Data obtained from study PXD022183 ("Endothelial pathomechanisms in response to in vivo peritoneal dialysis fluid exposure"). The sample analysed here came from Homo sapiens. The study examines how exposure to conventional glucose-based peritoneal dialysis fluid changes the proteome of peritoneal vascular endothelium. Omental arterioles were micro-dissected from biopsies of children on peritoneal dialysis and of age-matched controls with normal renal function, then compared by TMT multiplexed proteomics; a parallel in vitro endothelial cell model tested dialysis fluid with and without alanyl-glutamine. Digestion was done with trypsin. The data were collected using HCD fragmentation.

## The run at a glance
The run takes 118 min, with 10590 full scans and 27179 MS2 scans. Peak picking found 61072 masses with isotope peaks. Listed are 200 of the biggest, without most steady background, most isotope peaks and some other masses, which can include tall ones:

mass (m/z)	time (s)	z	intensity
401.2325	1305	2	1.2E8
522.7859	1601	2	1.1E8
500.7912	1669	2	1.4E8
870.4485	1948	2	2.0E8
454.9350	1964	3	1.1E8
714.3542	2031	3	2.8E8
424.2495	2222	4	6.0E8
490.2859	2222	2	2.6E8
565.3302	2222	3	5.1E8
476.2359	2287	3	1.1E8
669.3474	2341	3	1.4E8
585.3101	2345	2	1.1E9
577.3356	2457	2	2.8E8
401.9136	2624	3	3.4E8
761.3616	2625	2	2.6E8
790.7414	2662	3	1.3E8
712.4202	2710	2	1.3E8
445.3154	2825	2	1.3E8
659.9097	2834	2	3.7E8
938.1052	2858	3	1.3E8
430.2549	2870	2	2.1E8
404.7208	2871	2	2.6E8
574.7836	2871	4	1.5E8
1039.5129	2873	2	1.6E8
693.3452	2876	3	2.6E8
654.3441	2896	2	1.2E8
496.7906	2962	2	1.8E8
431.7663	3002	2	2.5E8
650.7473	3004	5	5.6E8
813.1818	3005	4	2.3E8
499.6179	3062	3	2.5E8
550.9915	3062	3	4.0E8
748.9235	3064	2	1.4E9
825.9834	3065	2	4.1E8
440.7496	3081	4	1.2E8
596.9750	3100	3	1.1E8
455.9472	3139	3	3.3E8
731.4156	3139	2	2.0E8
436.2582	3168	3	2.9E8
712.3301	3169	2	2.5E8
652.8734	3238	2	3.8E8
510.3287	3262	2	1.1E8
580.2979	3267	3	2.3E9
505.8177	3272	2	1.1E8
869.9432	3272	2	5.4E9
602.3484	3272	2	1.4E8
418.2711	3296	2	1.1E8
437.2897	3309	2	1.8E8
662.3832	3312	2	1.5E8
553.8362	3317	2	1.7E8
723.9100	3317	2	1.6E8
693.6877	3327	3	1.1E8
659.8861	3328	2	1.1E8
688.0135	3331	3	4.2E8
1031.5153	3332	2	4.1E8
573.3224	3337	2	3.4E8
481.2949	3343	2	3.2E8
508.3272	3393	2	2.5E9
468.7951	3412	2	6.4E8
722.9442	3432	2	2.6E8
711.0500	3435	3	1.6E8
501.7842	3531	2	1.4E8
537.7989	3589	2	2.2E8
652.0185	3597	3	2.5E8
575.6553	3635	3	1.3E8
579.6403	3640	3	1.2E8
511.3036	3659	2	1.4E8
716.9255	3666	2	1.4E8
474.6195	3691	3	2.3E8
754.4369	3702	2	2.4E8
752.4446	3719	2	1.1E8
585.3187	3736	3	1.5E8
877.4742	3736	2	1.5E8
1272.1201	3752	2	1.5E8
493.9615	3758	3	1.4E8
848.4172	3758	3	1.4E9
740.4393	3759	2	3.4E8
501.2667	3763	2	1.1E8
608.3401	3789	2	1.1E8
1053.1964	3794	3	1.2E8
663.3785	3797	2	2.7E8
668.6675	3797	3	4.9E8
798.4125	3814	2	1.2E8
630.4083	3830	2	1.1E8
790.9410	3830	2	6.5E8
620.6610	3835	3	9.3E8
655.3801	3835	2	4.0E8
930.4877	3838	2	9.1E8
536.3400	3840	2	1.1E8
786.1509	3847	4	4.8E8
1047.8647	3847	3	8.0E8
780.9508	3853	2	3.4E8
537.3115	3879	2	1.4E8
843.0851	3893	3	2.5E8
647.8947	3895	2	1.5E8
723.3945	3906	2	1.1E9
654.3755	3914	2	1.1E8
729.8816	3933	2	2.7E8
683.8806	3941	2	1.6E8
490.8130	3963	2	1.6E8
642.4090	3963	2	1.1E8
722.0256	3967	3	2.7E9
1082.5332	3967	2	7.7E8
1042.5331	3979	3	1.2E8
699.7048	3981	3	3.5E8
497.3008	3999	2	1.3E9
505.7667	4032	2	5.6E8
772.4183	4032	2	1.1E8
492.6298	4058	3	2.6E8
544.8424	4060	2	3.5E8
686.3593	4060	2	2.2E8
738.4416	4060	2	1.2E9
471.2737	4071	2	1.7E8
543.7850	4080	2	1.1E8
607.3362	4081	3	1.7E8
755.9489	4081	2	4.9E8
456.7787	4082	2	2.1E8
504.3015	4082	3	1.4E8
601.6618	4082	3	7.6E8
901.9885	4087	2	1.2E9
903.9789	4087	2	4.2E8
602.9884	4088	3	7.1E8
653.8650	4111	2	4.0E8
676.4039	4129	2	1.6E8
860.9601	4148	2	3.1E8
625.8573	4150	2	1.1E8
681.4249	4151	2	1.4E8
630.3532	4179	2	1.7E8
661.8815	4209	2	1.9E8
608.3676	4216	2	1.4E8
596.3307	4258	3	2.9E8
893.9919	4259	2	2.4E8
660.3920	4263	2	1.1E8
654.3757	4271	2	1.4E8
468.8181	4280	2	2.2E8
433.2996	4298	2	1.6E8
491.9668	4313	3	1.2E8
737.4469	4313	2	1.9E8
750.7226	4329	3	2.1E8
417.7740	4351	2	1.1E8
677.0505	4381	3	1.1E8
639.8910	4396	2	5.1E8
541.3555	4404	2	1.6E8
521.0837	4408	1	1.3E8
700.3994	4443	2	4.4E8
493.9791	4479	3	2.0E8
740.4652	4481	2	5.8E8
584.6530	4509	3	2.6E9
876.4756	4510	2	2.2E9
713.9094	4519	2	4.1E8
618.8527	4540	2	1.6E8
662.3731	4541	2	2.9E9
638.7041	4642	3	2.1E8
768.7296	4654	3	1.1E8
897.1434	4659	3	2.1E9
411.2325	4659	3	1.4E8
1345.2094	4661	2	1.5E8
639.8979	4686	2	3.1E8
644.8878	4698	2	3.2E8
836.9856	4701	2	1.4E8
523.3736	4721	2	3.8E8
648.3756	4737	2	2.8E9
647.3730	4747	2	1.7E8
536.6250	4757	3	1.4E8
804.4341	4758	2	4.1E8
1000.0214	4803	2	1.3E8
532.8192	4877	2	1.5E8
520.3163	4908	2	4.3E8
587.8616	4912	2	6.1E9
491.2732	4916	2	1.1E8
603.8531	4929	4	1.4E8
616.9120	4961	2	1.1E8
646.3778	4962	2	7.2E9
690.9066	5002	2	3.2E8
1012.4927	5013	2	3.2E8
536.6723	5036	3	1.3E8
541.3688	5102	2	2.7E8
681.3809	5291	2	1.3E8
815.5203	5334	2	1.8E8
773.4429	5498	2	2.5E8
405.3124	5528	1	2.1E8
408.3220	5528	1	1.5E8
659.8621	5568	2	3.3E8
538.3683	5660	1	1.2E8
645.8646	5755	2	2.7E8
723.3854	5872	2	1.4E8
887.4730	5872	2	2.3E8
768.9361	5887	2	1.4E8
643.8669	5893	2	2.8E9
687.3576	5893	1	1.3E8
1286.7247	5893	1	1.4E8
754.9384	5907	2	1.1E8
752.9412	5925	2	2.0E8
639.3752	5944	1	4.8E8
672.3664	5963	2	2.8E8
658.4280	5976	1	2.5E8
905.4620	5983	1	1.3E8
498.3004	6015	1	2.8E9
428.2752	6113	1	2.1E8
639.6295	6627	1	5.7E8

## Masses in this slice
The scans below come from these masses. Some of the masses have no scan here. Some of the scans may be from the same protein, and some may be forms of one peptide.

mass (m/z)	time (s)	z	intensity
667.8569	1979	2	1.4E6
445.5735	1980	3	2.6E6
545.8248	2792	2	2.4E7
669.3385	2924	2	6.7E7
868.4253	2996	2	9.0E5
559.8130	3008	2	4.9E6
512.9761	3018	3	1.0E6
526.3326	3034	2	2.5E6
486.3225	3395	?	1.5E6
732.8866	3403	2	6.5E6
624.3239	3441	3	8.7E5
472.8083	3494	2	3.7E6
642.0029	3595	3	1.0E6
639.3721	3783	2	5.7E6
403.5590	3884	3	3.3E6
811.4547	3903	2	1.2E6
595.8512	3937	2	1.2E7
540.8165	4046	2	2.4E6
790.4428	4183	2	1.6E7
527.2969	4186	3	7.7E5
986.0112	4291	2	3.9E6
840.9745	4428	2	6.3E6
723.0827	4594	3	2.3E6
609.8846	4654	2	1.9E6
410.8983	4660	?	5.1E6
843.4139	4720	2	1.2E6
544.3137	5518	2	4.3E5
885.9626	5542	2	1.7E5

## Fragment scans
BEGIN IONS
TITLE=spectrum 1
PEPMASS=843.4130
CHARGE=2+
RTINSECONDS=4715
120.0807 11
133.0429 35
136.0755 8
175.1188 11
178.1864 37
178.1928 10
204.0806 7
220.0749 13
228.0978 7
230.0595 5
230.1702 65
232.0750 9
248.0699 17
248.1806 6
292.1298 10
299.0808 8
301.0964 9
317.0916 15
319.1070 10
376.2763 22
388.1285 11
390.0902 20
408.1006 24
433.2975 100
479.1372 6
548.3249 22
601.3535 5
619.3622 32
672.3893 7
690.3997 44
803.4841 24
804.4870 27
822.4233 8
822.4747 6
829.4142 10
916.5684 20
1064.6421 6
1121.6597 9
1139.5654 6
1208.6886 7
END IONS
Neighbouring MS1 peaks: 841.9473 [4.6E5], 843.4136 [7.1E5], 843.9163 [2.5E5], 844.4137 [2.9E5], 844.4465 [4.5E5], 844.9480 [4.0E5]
Peaks accounted for: 376.2763 is y1; 433.2975 is y2; 548.3249 is y3; 619.3622 is y4; 690.3997 is y5; 803.4841 is y6; 916.5684 is y7; 248.0699 is b2; 408.1006 is b3; 479.1372 is b4; 601.3535 is y4-H2O; 672.3893 is y5-H2O; 230.0595 is b2-H2O; 390.0902 is b3-H2O; 133.0429 is a1; 220.0749 is a2; 204.0806 is C[Carbamidomethyl]A-CO internal; 232.0750 is C[Carbamidomethyl]A internal; 292.1298 is SGF internal; 301.0964 is SC[Carbamidomethyl]A-H2O internal; 319.1070 is SC[Carbamidomethyl]A internal; 120.0807 is Imm-F; 230.1702 is cleaved tag
Top hit: C[Carbamidomethyl]SC[Carbamidomethyl]ASGFLLAADGK[TMT6plex] (99%)

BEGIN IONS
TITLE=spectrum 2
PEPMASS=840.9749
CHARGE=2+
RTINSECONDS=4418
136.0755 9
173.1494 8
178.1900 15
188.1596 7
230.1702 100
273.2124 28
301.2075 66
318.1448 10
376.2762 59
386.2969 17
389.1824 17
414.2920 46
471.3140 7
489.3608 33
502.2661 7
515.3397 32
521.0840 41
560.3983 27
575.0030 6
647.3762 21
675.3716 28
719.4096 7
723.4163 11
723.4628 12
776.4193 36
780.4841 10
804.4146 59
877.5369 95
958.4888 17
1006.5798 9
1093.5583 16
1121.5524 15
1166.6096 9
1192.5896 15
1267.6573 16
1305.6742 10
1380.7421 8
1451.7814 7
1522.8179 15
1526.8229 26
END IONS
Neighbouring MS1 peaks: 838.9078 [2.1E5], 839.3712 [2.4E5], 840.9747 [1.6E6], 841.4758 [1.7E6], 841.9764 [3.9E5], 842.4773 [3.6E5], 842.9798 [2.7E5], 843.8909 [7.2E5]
Peaks accounted for: 376.2762 is y1; 489.3608 is y2; 560.3983 is y3; 723.4628 is y4; 780.4841 is y5; 877.5369 is y6; 1006.5798 is y7; 1166.6096 is y8; 1267.6573 is y9; 1380.7421 is y10; 301.2075 is b1; 414.2920 is b2; 515.3397 is b3; 675.3716 is b4; 804.4146 is b5; 958.4888 is b7; 1121.5524 is b8; 1192.5896 is b9; 1305.6742 is b10; 273.2124 is a1; 386.2969 is a2; 647.3762 is a4; 776.4193 is a5; 1093.5583 is a8; 318.1448 is PGY internal; 389.1824 is PGYA internal; 502.2661 is PGYAL internal; 136.0755 is Imm-Y; 230.1702 is cleaved tag
Top hit: [TMT6plex]-ALTC[Carbamidomethyl]EPGYALK[TMT6plex] (99%)

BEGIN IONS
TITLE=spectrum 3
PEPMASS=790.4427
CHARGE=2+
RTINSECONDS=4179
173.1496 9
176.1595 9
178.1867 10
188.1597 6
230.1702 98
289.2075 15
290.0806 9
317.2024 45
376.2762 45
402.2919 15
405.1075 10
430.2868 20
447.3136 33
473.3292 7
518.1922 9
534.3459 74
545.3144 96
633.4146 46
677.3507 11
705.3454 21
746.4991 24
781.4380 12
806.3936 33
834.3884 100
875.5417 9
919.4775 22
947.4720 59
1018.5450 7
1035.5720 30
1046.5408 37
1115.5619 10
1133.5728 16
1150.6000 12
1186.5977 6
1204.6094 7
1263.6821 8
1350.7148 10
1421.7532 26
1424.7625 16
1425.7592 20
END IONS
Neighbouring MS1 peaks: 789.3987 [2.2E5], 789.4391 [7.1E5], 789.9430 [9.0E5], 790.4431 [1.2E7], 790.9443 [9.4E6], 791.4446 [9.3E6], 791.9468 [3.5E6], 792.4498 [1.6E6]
Peaks accounted for: 376.2762 is y1; 447.3136 is y2; 534.3459 is y3; 633.4146 is y4; 746.4991 is y5; 875.5417 is y6; 1035.5720 is y7; 1150.6000 is y8; 1263.6821 is y9; 317.2024 is b1; 430.2868 is b2; 545.3144 is b3; 705.3454 is b4; 834.3884 is b5; 947.4720 is b6; 1046.5408 is b7; 1133.5728 is b8; 1204.6094 is b9; 1018.5450 is y7-NH3; 1115.5619 is b8-H2O; 1186.5977 is b9-H2O; 289.2075 is a1; 402.2919 is a2; 677.3507 is a4; 806.3936 is a5; 919.4775 is a6; 781.4380 is prec-H2O^2; 290.0806 is C[Carbamidomethyl]E internal; 405.1075 is DC[Carbamidomethyl]E internal; 518.1922 is LDC[Carbamidomethyl]E internal; 230.1702 is cleaved tag
Top hit: [TMT6plex]-SLDC[Carbamidomethyl]EIVSAK[TMT6plex] (99%)

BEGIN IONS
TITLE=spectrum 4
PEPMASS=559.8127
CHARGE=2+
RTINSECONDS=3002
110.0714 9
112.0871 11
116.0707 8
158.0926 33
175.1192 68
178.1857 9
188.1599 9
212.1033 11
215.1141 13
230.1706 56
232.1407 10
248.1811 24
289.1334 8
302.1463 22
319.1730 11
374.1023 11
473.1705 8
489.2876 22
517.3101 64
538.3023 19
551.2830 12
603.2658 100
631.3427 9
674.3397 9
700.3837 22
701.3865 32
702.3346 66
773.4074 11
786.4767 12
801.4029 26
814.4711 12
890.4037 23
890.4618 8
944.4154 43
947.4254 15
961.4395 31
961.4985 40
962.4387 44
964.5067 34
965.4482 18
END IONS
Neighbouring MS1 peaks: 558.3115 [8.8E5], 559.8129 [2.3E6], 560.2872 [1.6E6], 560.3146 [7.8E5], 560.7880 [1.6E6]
Peaks accounted for: 175.1192 is y1; 489.2876 is b3; 700.3837 is b5; 158.0926 is y1-NH3; 289.1334 is y2-NH3; 112.0871 is Imm-R-NH3; 230.1706 is cleaved tag
Top hit: [TMT6plex]-GTTPNLMR (90%)

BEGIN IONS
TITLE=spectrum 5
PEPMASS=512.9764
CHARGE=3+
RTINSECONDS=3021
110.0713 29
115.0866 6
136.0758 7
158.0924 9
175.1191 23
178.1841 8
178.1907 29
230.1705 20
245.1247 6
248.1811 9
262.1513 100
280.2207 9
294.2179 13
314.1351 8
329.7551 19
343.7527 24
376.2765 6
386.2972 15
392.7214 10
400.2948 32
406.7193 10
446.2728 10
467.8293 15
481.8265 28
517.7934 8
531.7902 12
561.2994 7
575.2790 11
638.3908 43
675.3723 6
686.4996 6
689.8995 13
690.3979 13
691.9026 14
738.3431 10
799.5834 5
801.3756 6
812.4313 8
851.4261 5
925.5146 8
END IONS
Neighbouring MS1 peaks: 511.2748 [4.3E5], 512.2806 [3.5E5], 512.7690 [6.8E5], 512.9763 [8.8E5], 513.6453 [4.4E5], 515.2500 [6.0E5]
Peaks accounted for: 175.1191 is y1; 262.1513 is y2; 575.2790 is y5; 738.3431 is y6; 851.4261 is y7; 294.2179 is b1^2; 686.4996 is b2; 343.7527 is b2^2; 799.5834 is b3; 400.2948 is b3^2; 481.8265 is b4^2; 638.3908 is b7^2; 158.0924 is y1-NH3; 245.1247 is y2-NH3; 314.1351 is PTD internal; 136.0758 is Imm-Y; 230.1705 is cleaved tag
Top hit: [TMT6plex]-K[TMT6plex]VIYPTDSR (99%)

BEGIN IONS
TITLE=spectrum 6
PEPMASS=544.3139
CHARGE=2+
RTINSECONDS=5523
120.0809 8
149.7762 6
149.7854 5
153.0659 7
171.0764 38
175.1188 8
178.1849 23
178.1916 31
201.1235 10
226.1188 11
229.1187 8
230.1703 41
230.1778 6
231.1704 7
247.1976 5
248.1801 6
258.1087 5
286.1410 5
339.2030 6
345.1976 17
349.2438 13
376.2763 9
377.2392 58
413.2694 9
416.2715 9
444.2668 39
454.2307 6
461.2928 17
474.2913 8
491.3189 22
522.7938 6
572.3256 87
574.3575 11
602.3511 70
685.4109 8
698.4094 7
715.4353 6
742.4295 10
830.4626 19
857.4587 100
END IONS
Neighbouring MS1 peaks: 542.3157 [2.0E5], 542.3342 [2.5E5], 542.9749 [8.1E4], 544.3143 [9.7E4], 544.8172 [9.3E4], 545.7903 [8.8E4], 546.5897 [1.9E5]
Peaks accounted for: 231.1704 is y2; 345.1976 is b1; 444.2668 is b2; 572.3256 is b3; 685.4109 is b4; 742.4295 is b5; 857.4587 is b6; 416.2715 is a2; 286.1410 is IGD internal; 230.1703 is cleaved tag
Top hit: [TMT6plex]-DVQIGDIV (98%)

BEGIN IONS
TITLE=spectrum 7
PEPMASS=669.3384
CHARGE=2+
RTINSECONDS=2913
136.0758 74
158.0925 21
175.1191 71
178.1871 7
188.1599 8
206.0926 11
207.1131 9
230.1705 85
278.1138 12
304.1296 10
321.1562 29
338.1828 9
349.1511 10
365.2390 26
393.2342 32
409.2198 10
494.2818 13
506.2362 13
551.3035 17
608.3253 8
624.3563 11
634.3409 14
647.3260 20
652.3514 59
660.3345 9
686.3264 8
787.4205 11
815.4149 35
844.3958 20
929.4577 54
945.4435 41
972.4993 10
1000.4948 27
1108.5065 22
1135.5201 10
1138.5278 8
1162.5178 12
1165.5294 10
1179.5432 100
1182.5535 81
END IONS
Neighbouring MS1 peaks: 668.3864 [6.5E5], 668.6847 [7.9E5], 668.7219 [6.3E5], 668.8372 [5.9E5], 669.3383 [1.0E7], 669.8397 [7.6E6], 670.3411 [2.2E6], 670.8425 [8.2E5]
Peaks accounted for: 175.1191 is y1; 338.1828 is y2; 409.2198 is y3; 686.3264 is y5; 844.3958 is y7; 945.4435 is y8; 393.2342 is b1; 494.2818 is b2; 551.3035 is b3; 652.3514 is b4; 815.4149 is b5; 929.4577 is b6; 1000.4948 is b7; 158.0925 is y1-NH3; 321.1562 is y2-NH3; 506.2362 is y4-NH3; 634.3409 is b4-H2O; 365.2390 is a1; 624.3563 is a4; 787.4205 is a5; 972.4993 is a7; 660.3345 is prec-H2O^2; 278.1138 is YN internal; 349.1511 is YNA internal; 136.0758 is Imm-Y; 230.1705 is cleaved tag
Top hit: [TMT6plex]-YTGTYNAYR (99%)

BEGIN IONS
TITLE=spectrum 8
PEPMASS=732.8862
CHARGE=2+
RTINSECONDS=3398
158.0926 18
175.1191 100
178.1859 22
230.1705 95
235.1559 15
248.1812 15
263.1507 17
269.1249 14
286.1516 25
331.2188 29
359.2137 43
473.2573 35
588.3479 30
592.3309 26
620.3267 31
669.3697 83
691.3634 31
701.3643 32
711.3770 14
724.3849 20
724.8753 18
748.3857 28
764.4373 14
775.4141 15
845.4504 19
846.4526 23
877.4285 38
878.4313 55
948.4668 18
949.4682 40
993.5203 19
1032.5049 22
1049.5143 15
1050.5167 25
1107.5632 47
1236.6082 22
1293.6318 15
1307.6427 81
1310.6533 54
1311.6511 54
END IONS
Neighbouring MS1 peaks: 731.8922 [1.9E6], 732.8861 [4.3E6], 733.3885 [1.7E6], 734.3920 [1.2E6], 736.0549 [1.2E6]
Peaks accounted for: 175.1191 is y1; 588.3479 is y5; 845.4504 is y8; 359.2137 is b1; 473.2573 is b2; 620.3267 is b3; 691.3634 is b4; 748.3857 is b5; 877.4285 is b6; 948.4668 is b7; 1049.5143 is b8; 158.0926 is y1-NH3; 286.1516 is y2-NH3; 331.2188 is a1; 592.3309 is a3; 230.1705 is cleaved tag
Top hit: [TMT6plex]-ENFAGEATLQR (99%)

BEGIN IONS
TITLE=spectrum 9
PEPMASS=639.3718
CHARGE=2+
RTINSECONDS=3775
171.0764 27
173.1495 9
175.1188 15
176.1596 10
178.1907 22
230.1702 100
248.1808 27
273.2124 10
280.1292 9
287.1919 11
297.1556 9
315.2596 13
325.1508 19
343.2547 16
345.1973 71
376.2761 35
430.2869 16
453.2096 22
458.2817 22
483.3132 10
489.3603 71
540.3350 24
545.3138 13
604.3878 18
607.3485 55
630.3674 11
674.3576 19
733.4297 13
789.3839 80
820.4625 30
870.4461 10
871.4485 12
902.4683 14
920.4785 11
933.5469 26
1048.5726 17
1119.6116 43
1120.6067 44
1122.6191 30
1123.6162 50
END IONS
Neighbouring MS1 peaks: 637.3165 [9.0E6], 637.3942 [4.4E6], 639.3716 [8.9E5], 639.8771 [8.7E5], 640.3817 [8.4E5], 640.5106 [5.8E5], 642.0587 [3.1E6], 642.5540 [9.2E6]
Peaks accounted for: 376.2761 is y1; 489.3603 is y2; 604.3878 is y3; 733.4297 is y4; 820.4625 is y5; 933.5469 is y6; 345.1973 is b1; 458.2817 is b2; 545.3138 is b3; 674.3576 is b4; 789.3839 is b5; 902.4683 is b6; 430.2869 is a2; 630.3674 is prec-H2O^2; 230.1702 is cleaved tag
Top hit: [TMT6plex]-DISEDLK[TMT6plex] (85%); alternatively [TMT6plex]-DISEDIK[TMT6plex] (15%)

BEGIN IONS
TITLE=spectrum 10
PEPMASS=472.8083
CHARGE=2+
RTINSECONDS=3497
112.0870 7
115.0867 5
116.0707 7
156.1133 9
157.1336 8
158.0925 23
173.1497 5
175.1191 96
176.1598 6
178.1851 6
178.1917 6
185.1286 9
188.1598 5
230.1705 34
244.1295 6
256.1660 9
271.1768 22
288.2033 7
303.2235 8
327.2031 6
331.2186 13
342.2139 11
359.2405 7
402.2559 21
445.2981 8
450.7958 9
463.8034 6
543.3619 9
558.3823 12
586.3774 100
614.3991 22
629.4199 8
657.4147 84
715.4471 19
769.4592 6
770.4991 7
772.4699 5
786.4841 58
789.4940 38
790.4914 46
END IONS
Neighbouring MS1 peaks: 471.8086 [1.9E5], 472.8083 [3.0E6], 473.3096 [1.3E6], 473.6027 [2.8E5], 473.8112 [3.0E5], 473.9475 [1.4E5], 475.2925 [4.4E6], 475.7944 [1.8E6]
Peaks accounted for: 175.1191 is y1; 288.2033 is y2; 359.2405 is y3; 543.3619 is y5; 614.3991 is y6; 331.2186 is b1; 402.2559 is b2; 586.3774 is b4; 657.4147 is b5; 770.4991 is b6; 158.0925 is y1-NH3; 271.1768 is y2-NH3; 342.2139 is y3-NH3; 303.2235 is a1; 445.2981 is a3; 558.3823 is a4; 629.4199 is a5; 463.8034 is prec-H2O^2; 157.1336 is AL-CO internal; 185.1286 is AL internal; 256.1660 is AAL internal; 327.2031 is AALA internal; 112.0870 is Imm-R-NH3; 230.1705 is cleaved tag
Top hit: [TMT6plex]-TAALALR (90%)

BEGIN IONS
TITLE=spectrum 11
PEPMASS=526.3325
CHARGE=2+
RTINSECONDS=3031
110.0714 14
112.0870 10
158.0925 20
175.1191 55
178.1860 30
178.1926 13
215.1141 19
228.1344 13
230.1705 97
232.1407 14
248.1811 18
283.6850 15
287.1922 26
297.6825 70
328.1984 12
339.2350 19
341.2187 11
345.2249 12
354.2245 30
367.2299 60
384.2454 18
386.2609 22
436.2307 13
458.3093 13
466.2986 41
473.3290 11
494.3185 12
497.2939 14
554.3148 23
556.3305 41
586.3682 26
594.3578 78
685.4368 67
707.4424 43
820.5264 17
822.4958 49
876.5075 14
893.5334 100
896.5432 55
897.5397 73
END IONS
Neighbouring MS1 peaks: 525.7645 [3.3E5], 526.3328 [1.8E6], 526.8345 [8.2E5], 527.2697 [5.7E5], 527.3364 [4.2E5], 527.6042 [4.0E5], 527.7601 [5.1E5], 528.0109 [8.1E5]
Peaks accounted for: 175.1191 is y1; 232.1407 is y2; 345.2249 is y3; 458.3093 is y4; 586.3682 is y5; 685.4368 is y6; 367.2299 is b1; 466.2986 is b2; 594.3578 is b3; 707.4424 is b4; 354.2245 is b4^2; 820.5264 is b5; 158.0925 is y1-NH3; 215.1141 is y2-NH3; 328.1984 is y3-NH3; 339.2350 is a1; 228.1344 is VQ internal; 341.2187 is VQL internal; 110.0714 is Imm-H; 112.0870 is Imm-R-NH3; 230.1705 is cleaved tag
Top hit: [TMT6plex]-HVQLLGR (99%)

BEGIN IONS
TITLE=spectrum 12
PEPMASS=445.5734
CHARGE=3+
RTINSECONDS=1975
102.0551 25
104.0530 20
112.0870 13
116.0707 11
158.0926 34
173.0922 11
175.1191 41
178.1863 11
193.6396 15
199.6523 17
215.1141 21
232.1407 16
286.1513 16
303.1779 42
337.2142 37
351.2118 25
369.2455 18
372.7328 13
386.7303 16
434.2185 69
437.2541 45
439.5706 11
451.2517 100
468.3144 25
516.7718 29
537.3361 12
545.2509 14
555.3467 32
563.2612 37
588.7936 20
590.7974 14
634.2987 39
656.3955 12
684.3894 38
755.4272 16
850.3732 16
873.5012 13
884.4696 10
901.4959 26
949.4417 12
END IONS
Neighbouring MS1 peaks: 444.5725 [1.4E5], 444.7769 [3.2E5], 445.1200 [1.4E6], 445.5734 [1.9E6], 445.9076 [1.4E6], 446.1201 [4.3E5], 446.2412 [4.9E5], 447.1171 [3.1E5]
Peaks accounted for: 175.1191 is y1; 232.1407 is y2; 303.1779 is y3; 434.2185 is y4; 563.2612 is y5; 634.2987 is y6; 850.3732 is y8; 949.4417 is y9; 193.6396 is b1^2; 351.2118 is b4^2; 386.7303 is b5^2; 901.4959 is b6; 451.2517 is b6^2; 516.7718 is b7^2; 158.0926 is y1-NH3; 215.1141 is y2-NH3; 286.1513 is y3-NH3; 545.2509 is y5-H2O; 468.3144 is b2-NH3; 555.3467 is b3-NH3; 684.3894 is b4-NH3; 755.4272 is b5-NH3; 884.4696 is b6-NH3; 873.5012 is a6; 439.5706 is prec-H2O^3; 102.0551 is Imm-E; 104.0530 is Imm-M; 112.0870 is Imm-R-NH3
Top hit: [TMT6plex]-RVSEAEMAGR (99%)

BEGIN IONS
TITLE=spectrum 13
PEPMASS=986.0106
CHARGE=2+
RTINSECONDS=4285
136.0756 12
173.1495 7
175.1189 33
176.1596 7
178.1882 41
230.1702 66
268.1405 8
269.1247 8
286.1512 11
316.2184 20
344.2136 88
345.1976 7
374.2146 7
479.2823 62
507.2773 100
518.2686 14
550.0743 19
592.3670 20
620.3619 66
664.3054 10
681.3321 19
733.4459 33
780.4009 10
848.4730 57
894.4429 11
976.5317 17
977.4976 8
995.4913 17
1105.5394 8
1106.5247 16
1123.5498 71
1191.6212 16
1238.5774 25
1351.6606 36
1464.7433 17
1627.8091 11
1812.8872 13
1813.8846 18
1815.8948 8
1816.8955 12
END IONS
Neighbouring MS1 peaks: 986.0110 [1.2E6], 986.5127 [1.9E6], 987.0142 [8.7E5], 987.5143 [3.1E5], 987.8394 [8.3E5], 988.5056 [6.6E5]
Peaks accounted for: 175.1189 is y1; 374.2146 is y3; 518.2686 is y5; 681.3321 is y6; 780.4009 is y7; 894.4429 is y8; 995.4913 is y9; 1123.5498 is y10; 1238.5774 is y11; 1351.6606 is y12; 1464.7433 is y13; 1627.8091 is y14; 344.2136 is b1; 507.2773 is b2; 620.3619 is b3; 733.4459 is b4; 848.4730 is b5; 976.5317 is b6; 1191.6212 is b8; 286.1512 is y2-NH3; 664.3054 is y6-NH3; 1105.5394 is y10-H2O; 1106.5247 is y10-NH3; 316.2184 is a1; 479.2823 is a2; 592.3670 is a3; 977.4976 is prec-NH3^2; 136.0756 is Imm-Y; 230.1702 is cleaved tag
Top hit: [TMT6plex]-NYILDQTNVYGSAQR (99%)

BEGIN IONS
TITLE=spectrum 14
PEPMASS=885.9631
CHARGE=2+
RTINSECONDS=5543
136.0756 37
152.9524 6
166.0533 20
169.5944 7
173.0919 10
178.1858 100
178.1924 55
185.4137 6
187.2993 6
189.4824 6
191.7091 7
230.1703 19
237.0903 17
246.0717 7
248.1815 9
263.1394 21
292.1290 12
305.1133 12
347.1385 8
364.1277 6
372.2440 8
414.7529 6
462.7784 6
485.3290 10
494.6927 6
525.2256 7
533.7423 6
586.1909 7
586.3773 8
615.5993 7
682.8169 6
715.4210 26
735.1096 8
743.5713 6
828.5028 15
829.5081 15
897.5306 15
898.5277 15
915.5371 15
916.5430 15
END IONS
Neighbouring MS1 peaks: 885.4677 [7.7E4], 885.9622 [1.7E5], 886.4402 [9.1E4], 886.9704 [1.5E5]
Peaks accounted for: 166.0533 is y1; 237.0903 is y2; 372.2440 is b2; 485.3290 is b3; 586.3773 is b4; 715.4210 is b5; 828.5028 is b6; 915.5371 is b7; 173.0919 is y2-CH4SO; 347.1385 is y3-H2O; 897.5306 is b7-H2O; 136.0756 is Imm-Y; 230.1703 is cleaved tag; 829.5081 is b6 iso1; 898.5277 is b7-H2O iso1; 916.5430 is b7 iso1
Top hit: [TMT6plex]-AALTELSLGSAYQAM[Oxidation] (99%)

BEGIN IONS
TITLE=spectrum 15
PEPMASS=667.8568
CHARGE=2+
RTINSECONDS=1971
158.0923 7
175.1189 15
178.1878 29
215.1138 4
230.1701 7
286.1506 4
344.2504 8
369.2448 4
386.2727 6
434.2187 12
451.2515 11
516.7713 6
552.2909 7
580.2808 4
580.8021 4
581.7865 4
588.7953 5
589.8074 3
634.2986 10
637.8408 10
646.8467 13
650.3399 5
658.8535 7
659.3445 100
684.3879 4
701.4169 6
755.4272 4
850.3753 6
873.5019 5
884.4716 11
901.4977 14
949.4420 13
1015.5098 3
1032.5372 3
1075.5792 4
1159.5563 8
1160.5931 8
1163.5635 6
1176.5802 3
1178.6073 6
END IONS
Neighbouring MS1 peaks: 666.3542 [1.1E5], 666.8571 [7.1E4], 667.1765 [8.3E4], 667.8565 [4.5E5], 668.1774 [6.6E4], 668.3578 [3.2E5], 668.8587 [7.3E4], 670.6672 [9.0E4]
The same neutral mass as scan 12, in a different charge state and at about the same time. The peaks in common include scan 12's b6, b6^2, b7^2, y1, y4, y6, y8 and y9.
Peaks accounted for: 175.1189 is y1; 434.2187 is y4; 634.2986 is y6; 850.3753 is y8; 949.4420 is y9; 386.2727 is b1; 701.4169 is b4; 901.4977 is b6; 451.2515 is b6^2; 1032.5372 is b7; 516.7713 is b7^2; 552.2909 is b8^2; 1160.5931 is b9; 580.8021 is b9^2; 158.0923 is y1-NH3; 215.1138 is y2-NH3; 286.1506 is y3-NH3; 684.3879 is b4-NH3; 755.4272 is b5-NH3; 884.4716 is b6-NH3; 1015.5098 is b7-NH3; 873.5019 is a6; 658.8535 is prec-H2O^2; 659.3445 is prec-NH3^2; 230.1701 is cleaved tag
Top hit: [TMT6plex]-RVSEAEMAGR (99%)

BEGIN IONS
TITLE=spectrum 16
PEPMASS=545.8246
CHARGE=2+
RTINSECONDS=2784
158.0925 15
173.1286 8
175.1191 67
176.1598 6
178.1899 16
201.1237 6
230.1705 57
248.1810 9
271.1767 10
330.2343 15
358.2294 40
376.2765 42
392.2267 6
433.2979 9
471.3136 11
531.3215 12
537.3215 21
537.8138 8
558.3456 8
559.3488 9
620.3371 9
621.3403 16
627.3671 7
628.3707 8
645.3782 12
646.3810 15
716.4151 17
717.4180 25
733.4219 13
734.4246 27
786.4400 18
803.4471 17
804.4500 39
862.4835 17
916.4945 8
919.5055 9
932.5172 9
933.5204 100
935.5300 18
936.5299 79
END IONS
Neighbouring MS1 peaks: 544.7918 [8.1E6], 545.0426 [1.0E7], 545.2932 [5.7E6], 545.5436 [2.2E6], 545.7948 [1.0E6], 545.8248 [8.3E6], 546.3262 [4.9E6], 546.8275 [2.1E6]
Peaks accounted for: 175.1191 is y1; 620.3371 is y6; 733.4219 is y7; 358.2294 is b1; 471.3136 is b2; 558.3456 is b3; 645.3782 is b4; 716.4151 is b5; 803.4471 is b6; 158.0925 is y1-NH3; 271.1767 is y2-NH3; 627.3671 is b4-H2O; 330.2343 is a1; 230.1705 is cleaved tag
Top hit: [TMT6plex]-QISSASLR (99%)

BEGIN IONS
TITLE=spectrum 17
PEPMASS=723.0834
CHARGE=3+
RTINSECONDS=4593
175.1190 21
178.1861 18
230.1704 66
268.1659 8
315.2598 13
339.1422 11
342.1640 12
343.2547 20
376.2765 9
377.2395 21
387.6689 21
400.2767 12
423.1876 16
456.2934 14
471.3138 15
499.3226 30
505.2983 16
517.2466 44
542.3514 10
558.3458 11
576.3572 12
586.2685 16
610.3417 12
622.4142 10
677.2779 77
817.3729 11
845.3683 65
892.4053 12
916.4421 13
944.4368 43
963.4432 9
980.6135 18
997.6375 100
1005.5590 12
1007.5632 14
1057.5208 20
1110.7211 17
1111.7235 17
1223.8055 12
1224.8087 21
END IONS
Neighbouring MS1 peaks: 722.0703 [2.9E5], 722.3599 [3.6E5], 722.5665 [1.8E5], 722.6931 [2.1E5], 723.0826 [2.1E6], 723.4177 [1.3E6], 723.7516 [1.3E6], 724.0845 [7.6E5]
Peaks accounted for: 175.1190 is y1; 456.2934 is y4; 997.6375 is y7; 499.3226 is y7^2; 1110.7211 is y8; 1223.8055 is y9; 517.2466 is b3; 677.2779 is b4; 845.3683 is b6; 944.4368 is b7; 1057.5208 is b8; 980.6135 is y7-NH3; 817.3729 is a6; 916.4421 is a7; 268.1659 is PAV internal; 542.3514 is PSK[TMT6plex] internal; 230.1704 is cleaved tag; 1111.7235 is y8 iso1
Top hit: [TMT6plex]-DGDC[Carbamidomethyl]PAVLIPSK[TMT6plex]PLAR (99%)

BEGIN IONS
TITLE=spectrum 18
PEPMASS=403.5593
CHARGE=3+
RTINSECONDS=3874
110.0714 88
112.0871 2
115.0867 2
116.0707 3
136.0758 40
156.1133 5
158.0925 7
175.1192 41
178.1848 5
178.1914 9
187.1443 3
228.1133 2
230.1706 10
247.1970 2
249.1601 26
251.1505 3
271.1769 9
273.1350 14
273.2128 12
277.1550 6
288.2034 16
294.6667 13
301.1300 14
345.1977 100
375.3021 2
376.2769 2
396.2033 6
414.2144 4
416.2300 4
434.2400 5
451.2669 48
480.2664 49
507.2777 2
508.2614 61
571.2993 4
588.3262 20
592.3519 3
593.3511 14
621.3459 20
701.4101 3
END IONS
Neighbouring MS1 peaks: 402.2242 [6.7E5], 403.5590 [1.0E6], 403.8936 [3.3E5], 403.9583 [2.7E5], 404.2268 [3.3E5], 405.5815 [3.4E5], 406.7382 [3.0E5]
Peaks accounted for: 175.1192 is y1; 288.2034 is y2; 451.2669 is y3; 588.3262 is y4; 294.6667 is y4^2; 701.4101 is y5; 345.1977 is b1; 508.2614 is b2; 621.3459 is b3; 158.0925 is y1-NH3; 271.1769 is y2-NH3; 434.2400 is y3-NH3; 571.2993 is y4-NH3; 480.2664 is a2; 593.3511 is a3; 249.1601 is YL-CO internal; 251.1505 is LH internal; 273.1350 is HY-CO internal; 277.1550 is YL internal; 301.1300 is HY internal; 414.2144 is YLH internal; 110.0714 is Imm-H; 112.0871 is Imm-R-NH3; 136.0758 is Imm-Y; 230.1706 is cleaved tag
Top hit: [TMT6plex]-DYLHYIR (99%)

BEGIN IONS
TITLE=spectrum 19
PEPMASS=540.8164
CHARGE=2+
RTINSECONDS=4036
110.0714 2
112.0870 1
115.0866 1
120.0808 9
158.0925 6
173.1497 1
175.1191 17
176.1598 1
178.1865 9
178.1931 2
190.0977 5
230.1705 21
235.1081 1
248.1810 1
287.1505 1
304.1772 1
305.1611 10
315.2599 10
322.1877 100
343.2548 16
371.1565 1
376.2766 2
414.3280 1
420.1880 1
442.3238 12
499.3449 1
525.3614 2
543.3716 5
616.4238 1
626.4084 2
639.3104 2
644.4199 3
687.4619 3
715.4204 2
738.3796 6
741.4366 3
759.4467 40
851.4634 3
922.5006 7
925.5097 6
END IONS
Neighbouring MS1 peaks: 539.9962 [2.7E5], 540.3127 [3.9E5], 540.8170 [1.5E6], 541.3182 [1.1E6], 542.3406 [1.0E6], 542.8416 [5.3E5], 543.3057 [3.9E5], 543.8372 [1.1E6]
Peaks accounted for: 175.1191 is y1; 322.1877 is y2; 639.3104 is y5; 738.3796 is y6; 343.2548 is b1; 442.3238 is b2; 543.3716 is b3; 644.4199 is b4; 759.4467 is b5; 158.0925 is y1-NH3; 304.1772 is y2-H2O; 305.1611 is y2-NH3; 420.1880 is y3-NH3; 525.3614 is b3-H2O; 626.4084 is b4-H2O; 741.4366 is b5-H2O; 315.2599 is a1; 414.3280 is a2; 616.4238 is a4; 112.0870 is Imm-R-NH3; 120.0808 is Imm-F; 230.1705 is cleaved tag
Top hit: [TMT6plex]-IVTTDFR (99%)

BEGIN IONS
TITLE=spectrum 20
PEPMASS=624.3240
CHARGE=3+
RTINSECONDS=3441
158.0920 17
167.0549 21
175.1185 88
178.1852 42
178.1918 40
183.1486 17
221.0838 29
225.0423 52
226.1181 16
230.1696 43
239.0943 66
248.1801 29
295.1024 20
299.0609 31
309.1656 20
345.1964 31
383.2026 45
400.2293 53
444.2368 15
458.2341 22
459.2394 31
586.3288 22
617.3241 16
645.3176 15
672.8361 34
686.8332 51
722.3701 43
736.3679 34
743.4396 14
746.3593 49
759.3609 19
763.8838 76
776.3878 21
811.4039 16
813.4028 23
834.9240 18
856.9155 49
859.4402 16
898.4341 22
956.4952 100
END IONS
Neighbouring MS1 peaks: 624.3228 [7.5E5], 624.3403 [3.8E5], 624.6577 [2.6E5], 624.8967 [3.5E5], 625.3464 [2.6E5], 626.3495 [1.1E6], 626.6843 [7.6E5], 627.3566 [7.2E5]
Peaks accounted for: 175.1185 is y1; 400.2293 is y4; 586.3288 is y6; 746.3593 is y7; 859.4402 is y8; 956.4952 is y9; 763.8838 is y13^2; 345.1964 is b1; 459.2394 is b2; 645.3176 is b3; 759.3609 is b4; 458.2341 is b5^2; 686.8332 is b9^2; 736.3679 is b10^2; 813.4028 is b12^2; 158.0920 is y1-NH3; 383.2026 is y4-NH3; 898.4341 is b5-NH3; 776.3878 is b11-NH3^2; 617.3241 is a3; 226.1181 is PGA internal; 230.1696 is cleaved tag
Top hit: [TMT6plex]-DNWNRPIC[Carbamidomethyl]SVPGAR (99%)

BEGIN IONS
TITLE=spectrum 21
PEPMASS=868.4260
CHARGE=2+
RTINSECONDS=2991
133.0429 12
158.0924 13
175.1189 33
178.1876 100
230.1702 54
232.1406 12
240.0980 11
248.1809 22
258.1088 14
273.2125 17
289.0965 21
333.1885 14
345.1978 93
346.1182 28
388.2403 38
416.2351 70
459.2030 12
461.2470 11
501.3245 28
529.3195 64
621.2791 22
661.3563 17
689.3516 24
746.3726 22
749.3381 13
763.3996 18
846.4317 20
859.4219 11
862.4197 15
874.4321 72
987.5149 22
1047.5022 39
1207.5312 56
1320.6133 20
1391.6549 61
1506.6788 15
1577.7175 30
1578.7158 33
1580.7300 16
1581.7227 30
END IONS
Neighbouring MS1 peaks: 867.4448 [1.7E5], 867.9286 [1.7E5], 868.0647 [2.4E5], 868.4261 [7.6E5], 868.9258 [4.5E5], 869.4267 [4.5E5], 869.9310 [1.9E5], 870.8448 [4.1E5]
Peaks accounted for: 175.1189 is y1; 232.1406 is y2; 333.1885 is y3; 461.2470 is y4; 621.2791 is y5; 749.3381 is y6; 862.4197 is y7; 1047.5022 is y9; 1207.5312 is y10; 1320.6133 is y11; 1391.6549 is y12; 345.1978 is b1; 416.2351 is b2; 529.3195 is b3; 689.3516 is b4; 746.3726 is b5; 874.4321 is b6; 987.5149 is b7; 158.0924 is y1-NH3; 388.2403 is a2; 501.3245 is a3; 661.3563 is a4; 846.4317 is a6; 859.4219 is prec-H2O^2; 289.0965 is QC[Carbamidomethyl] internal; 346.1182 is C[Carbamidomethyl]GQ internal; 459.2030 is IC[Carbamidomethyl]GQ internal; 133.0429 is Imm-C(cam); 230.1702 is cleaved tag
Top hit: [TMT6plex]-DAIC[Carbamidomethyl]GQLQC[Carbamidomethyl]QTGR (99%)

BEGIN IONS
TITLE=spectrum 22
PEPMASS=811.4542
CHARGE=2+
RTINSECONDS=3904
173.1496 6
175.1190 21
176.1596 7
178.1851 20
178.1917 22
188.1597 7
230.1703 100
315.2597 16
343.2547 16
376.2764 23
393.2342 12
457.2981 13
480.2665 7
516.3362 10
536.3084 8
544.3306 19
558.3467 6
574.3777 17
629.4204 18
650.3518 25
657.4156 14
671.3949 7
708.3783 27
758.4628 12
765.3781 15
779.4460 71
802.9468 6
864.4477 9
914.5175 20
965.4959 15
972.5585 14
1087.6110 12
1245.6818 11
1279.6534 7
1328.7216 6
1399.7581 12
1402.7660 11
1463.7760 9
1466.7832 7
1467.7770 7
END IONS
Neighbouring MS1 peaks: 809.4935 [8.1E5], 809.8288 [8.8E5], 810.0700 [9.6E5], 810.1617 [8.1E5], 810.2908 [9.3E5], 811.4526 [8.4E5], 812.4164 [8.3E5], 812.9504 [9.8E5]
Peaks accounted for: 376.2764 is y1; 536.3084 is y2; 650.3518 is y3; 765.3781 is y4; 864.4477 is y5; 965.4959 is y6; 1279.6534 is y9; 343.2547 is b1; 457.2981 is b2; 544.3306 is b3; 657.4156 is b4; 758.4628 is b5; 972.5585 is b7; 315.2597 is a1; 516.3362 is a3; 629.4204 is a4; 802.9468 is prec-NH3^2; 230.1703 is cleaved tag
Top hit: [TMT6plex]-INSITVDNC[Carbamidomethyl]K[TMT6plex] (99%)

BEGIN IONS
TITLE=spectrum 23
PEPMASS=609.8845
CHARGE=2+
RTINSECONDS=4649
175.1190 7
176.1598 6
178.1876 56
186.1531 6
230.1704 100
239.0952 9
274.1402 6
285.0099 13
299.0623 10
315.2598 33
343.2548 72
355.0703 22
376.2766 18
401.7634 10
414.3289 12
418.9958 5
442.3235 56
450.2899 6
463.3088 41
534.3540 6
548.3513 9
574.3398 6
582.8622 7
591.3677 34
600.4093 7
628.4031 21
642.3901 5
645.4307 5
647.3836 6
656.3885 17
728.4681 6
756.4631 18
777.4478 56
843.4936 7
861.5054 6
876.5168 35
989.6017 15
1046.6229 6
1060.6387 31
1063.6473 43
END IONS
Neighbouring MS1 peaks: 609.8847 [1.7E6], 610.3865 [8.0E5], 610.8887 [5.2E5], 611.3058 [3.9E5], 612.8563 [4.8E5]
Peaks accounted for: 376.2766 is y1; 463.3088 is y2; 591.3677 is y4; 777.4478 is y5; 876.5168 is y6; 343.2548 is b1; 442.3235 is b2; 628.4031 is b3; 756.4631 is b5; 843.4936 is b6; 574.3398 is y4-NH3; 315.2598 is a1; 414.3289 is a2; 600.4093 is a3; 728.4681 is a5; 230.1704 is cleaved tag
Top hit: [TMT6plex]-LVWGASK[TMT6plex] (99%)

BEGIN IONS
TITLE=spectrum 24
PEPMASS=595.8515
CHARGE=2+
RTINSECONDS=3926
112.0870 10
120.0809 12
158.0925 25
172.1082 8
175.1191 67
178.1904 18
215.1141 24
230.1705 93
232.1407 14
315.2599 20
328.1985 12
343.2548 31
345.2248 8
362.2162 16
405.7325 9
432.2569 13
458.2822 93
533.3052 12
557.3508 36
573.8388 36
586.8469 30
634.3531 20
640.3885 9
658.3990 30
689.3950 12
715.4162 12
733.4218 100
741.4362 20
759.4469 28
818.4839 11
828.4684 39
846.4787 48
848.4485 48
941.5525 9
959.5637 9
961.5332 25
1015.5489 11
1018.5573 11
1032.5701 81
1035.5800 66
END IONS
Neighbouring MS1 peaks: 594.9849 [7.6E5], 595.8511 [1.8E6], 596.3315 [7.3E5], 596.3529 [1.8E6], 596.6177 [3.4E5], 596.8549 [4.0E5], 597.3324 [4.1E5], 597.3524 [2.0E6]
Peaks accounted for: 175.1191 is y1; 232.1407 is y2; 345.2248 is y3; 432.2569 is y4; 533.3052 is y5; 634.3531 is y6; 733.4218 is y7; 848.4485 is y8; 343.2548 is b1; 458.2822 is b2; 557.3508 is b3; 658.3990 is b4; 759.4469 is b5; 846.4787 is b6; 959.5637 is b7; 158.0925 is y1-NH3; 215.1141 is y2-NH3; 328.1985 is y3-NH3; 715.4162 is y7-H2O; 640.3885 is b4-H2O; 741.4362 is b5-H2O; 828.4684 is b6-H2O; 941.5525 is b7-H2O; 315.2599 is a1; 818.4839 is a6; 586.8469 is prec-H2O^2; 112.0870 is Imm-R-NH3; 230.1705 is cleaved tag
Top hit: [TMT6plex]-LDVTTSIGR (99%)

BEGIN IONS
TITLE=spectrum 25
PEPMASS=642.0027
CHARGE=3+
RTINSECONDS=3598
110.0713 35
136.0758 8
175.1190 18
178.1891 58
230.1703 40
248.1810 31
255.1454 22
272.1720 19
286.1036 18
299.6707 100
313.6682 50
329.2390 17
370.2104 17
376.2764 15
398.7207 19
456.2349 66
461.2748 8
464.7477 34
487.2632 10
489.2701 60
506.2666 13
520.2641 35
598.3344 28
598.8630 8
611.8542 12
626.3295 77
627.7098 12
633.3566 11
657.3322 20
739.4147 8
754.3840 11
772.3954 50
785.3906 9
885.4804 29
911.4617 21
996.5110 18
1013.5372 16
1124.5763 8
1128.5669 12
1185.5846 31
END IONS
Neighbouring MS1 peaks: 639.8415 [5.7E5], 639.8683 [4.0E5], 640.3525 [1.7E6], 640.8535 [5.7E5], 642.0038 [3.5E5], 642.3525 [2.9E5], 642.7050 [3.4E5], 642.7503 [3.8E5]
Peaks accounted for: 175.1190 is y1; 272.1720 is y2; 487.2632 is y4; 772.3954 is y7; 885.4804 is y8; 1013.5372 is y9; 1128.5669 is y10; 1185.5846 is y11; 329.2390 is b1; 489.2701 is b2; 626.3295 is b3; 313.6682 is b3^2; 739.4147 is b4; 370.2104 is b4^2; 398.7207 is b5^2; 911.4617 is b6; 456.2349 is b6^2; 520.2641 is b7^2; 255.1454 is y2-NH3; 754.3840 is y7-H2O; 996.5110 is y9-NH3; 461.2748 is a2; 598.3344 is a3; 110.0713 is Imm-H; 230.1703 is cleaved tag
Top hit: [TMT6plex]-VC[Carbamidomethyl]HLGDQLEGVNTPR (99%)

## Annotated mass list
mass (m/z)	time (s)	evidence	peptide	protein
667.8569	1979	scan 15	[TMT6plex]-RVSEAEMAGR	FBLN2
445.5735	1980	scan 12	[TMT6plex]-RVSEAEMAGR	FBLN2
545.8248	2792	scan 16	[TMT6plex]-QISSASLR	UCP1
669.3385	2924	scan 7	[TMT6plex]-YTGTYNAYR	UCP1
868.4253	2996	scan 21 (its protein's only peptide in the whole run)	[TMT6plex]-DAIC[Carbamidomethyl]GQLQC[Carbamidomethyl]QTGR	ADAM15 (rests on one peptide)
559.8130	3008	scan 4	[TMT6plex]-GTTPNLMR	UCP1
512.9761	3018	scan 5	[TMT6plex]-K[TMT6plex]VIYPTDSR	SLC44A2
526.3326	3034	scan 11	[TMT6plex]-HVQLLGR	CYFIP1 (or a close relative)
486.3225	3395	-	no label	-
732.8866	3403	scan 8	[TMT6plex]-ENFAGEATLQR	APOB
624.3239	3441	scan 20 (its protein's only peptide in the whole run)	[TMT6plex]-DNWNRPIC[Carbamidomethyl]SVPGAR	SPTLC2 (rests on one peptide)
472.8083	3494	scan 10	[TMT6plex]-TAALALR	TMEM245
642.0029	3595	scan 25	[TMT6plex]-VC[Carbamidomethyl]HLGDQLEGVNTPR	EXOC5
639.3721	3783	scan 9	[TMT6plex]-DISEDLK[TMT6plex]	TMEM245 (or a close relative)
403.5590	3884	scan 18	[TMT6plex]-DYLHYIR	RPS11
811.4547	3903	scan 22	[TMT6plex]-INSITVDNC[Carbamidomethyl]K[TMT6plex]	CAP1
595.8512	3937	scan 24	[TMT6plex]-LDVTTSIGR	APOB
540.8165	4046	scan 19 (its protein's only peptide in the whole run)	[TMT6plex]-IVTTDFR	PRCP (rests on one peptide)
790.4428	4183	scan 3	[TMT6plex]-SLDC[Carbamidomethyl]EIVSAK[TMT6plex]	CAP1
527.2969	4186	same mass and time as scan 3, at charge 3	[TMT6plex]-SLDC[Carbamidomethyl]EIVSAK[TMT6plex]	CAP1
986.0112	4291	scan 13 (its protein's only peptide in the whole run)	[TMT6plex]-NYILDQTNVYGSAQR	HNRNPUL1 (rests on one peptide)
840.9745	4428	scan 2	[TMT6plex]-ALTC[Carbamidomethyl]EPGYALK[TMT6plex]	FBLN2
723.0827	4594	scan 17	[TMT6plex]-DGDC[Carbamidomethyl]PAVLIPSK[TMT6plex]PLAR	SLC44A2
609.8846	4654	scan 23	[TMT6plex]-LVWGASK[TMT6plex]	EEF1D
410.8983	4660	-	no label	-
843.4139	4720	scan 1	C[Carbamidomethyl]SC[Carbamidomethyl]ASGFLLAADGK[TMT6plex]	FBLN2
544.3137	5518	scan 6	[TMT6plex]-DVQIGDIV	RPS11
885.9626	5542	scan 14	[TMT6plex]-AALTELSLGSAYQAM[Oxidation]	APOB

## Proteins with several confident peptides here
- Scans 1, 2, 12 and 15: 3 peptides of Fibulin-2 (FBLN2, P98095). These scans cover residues 576-585, 748-758 and 926-939 of its 1184 residues.
- Scans 3 and 22: 2 peptides of Adenylyl cyclase-associated protein 1 (CAP1, Q01518). These scans cover residues 367-376 and 424-433 of its 475 residues.
- Scans 4, 7 and 16: 3 peptides of Mitochondrial brown fat uncoupling protein 1 (UCP1, P25874). These scans cover residues 85-92, 154-162 and 176-183 of its 307 residues.
- Scans 5 and 17: 2 peptides of Choline transporter-like protein 2 (SLC44A2, Q8IWA5). These scans cover residues 62-70 and 155-170 of its 706 residues.
- Scans 6 and 18: 2 peptides of Small ribosomal subunit protein uS17 (RPS11, P62280). These scans cover residues 91-97 and 119-126 of its 158 residues.
- Scans 8, 14 and 24: 3 peptides of Apolipoprotein B-100 (APOB, P04114). These scans cover residues 1703-1717, 3548-3558 and 3690-3698 of its 4563 residues.
- Scans 9 and 10: 2 peptides of Transmembrane protein 245 (TMEM245, Q9H330). These scans cover residues 39-45 and 869-875 of its 879 residues. 1 of the peptides could also come from a close relative.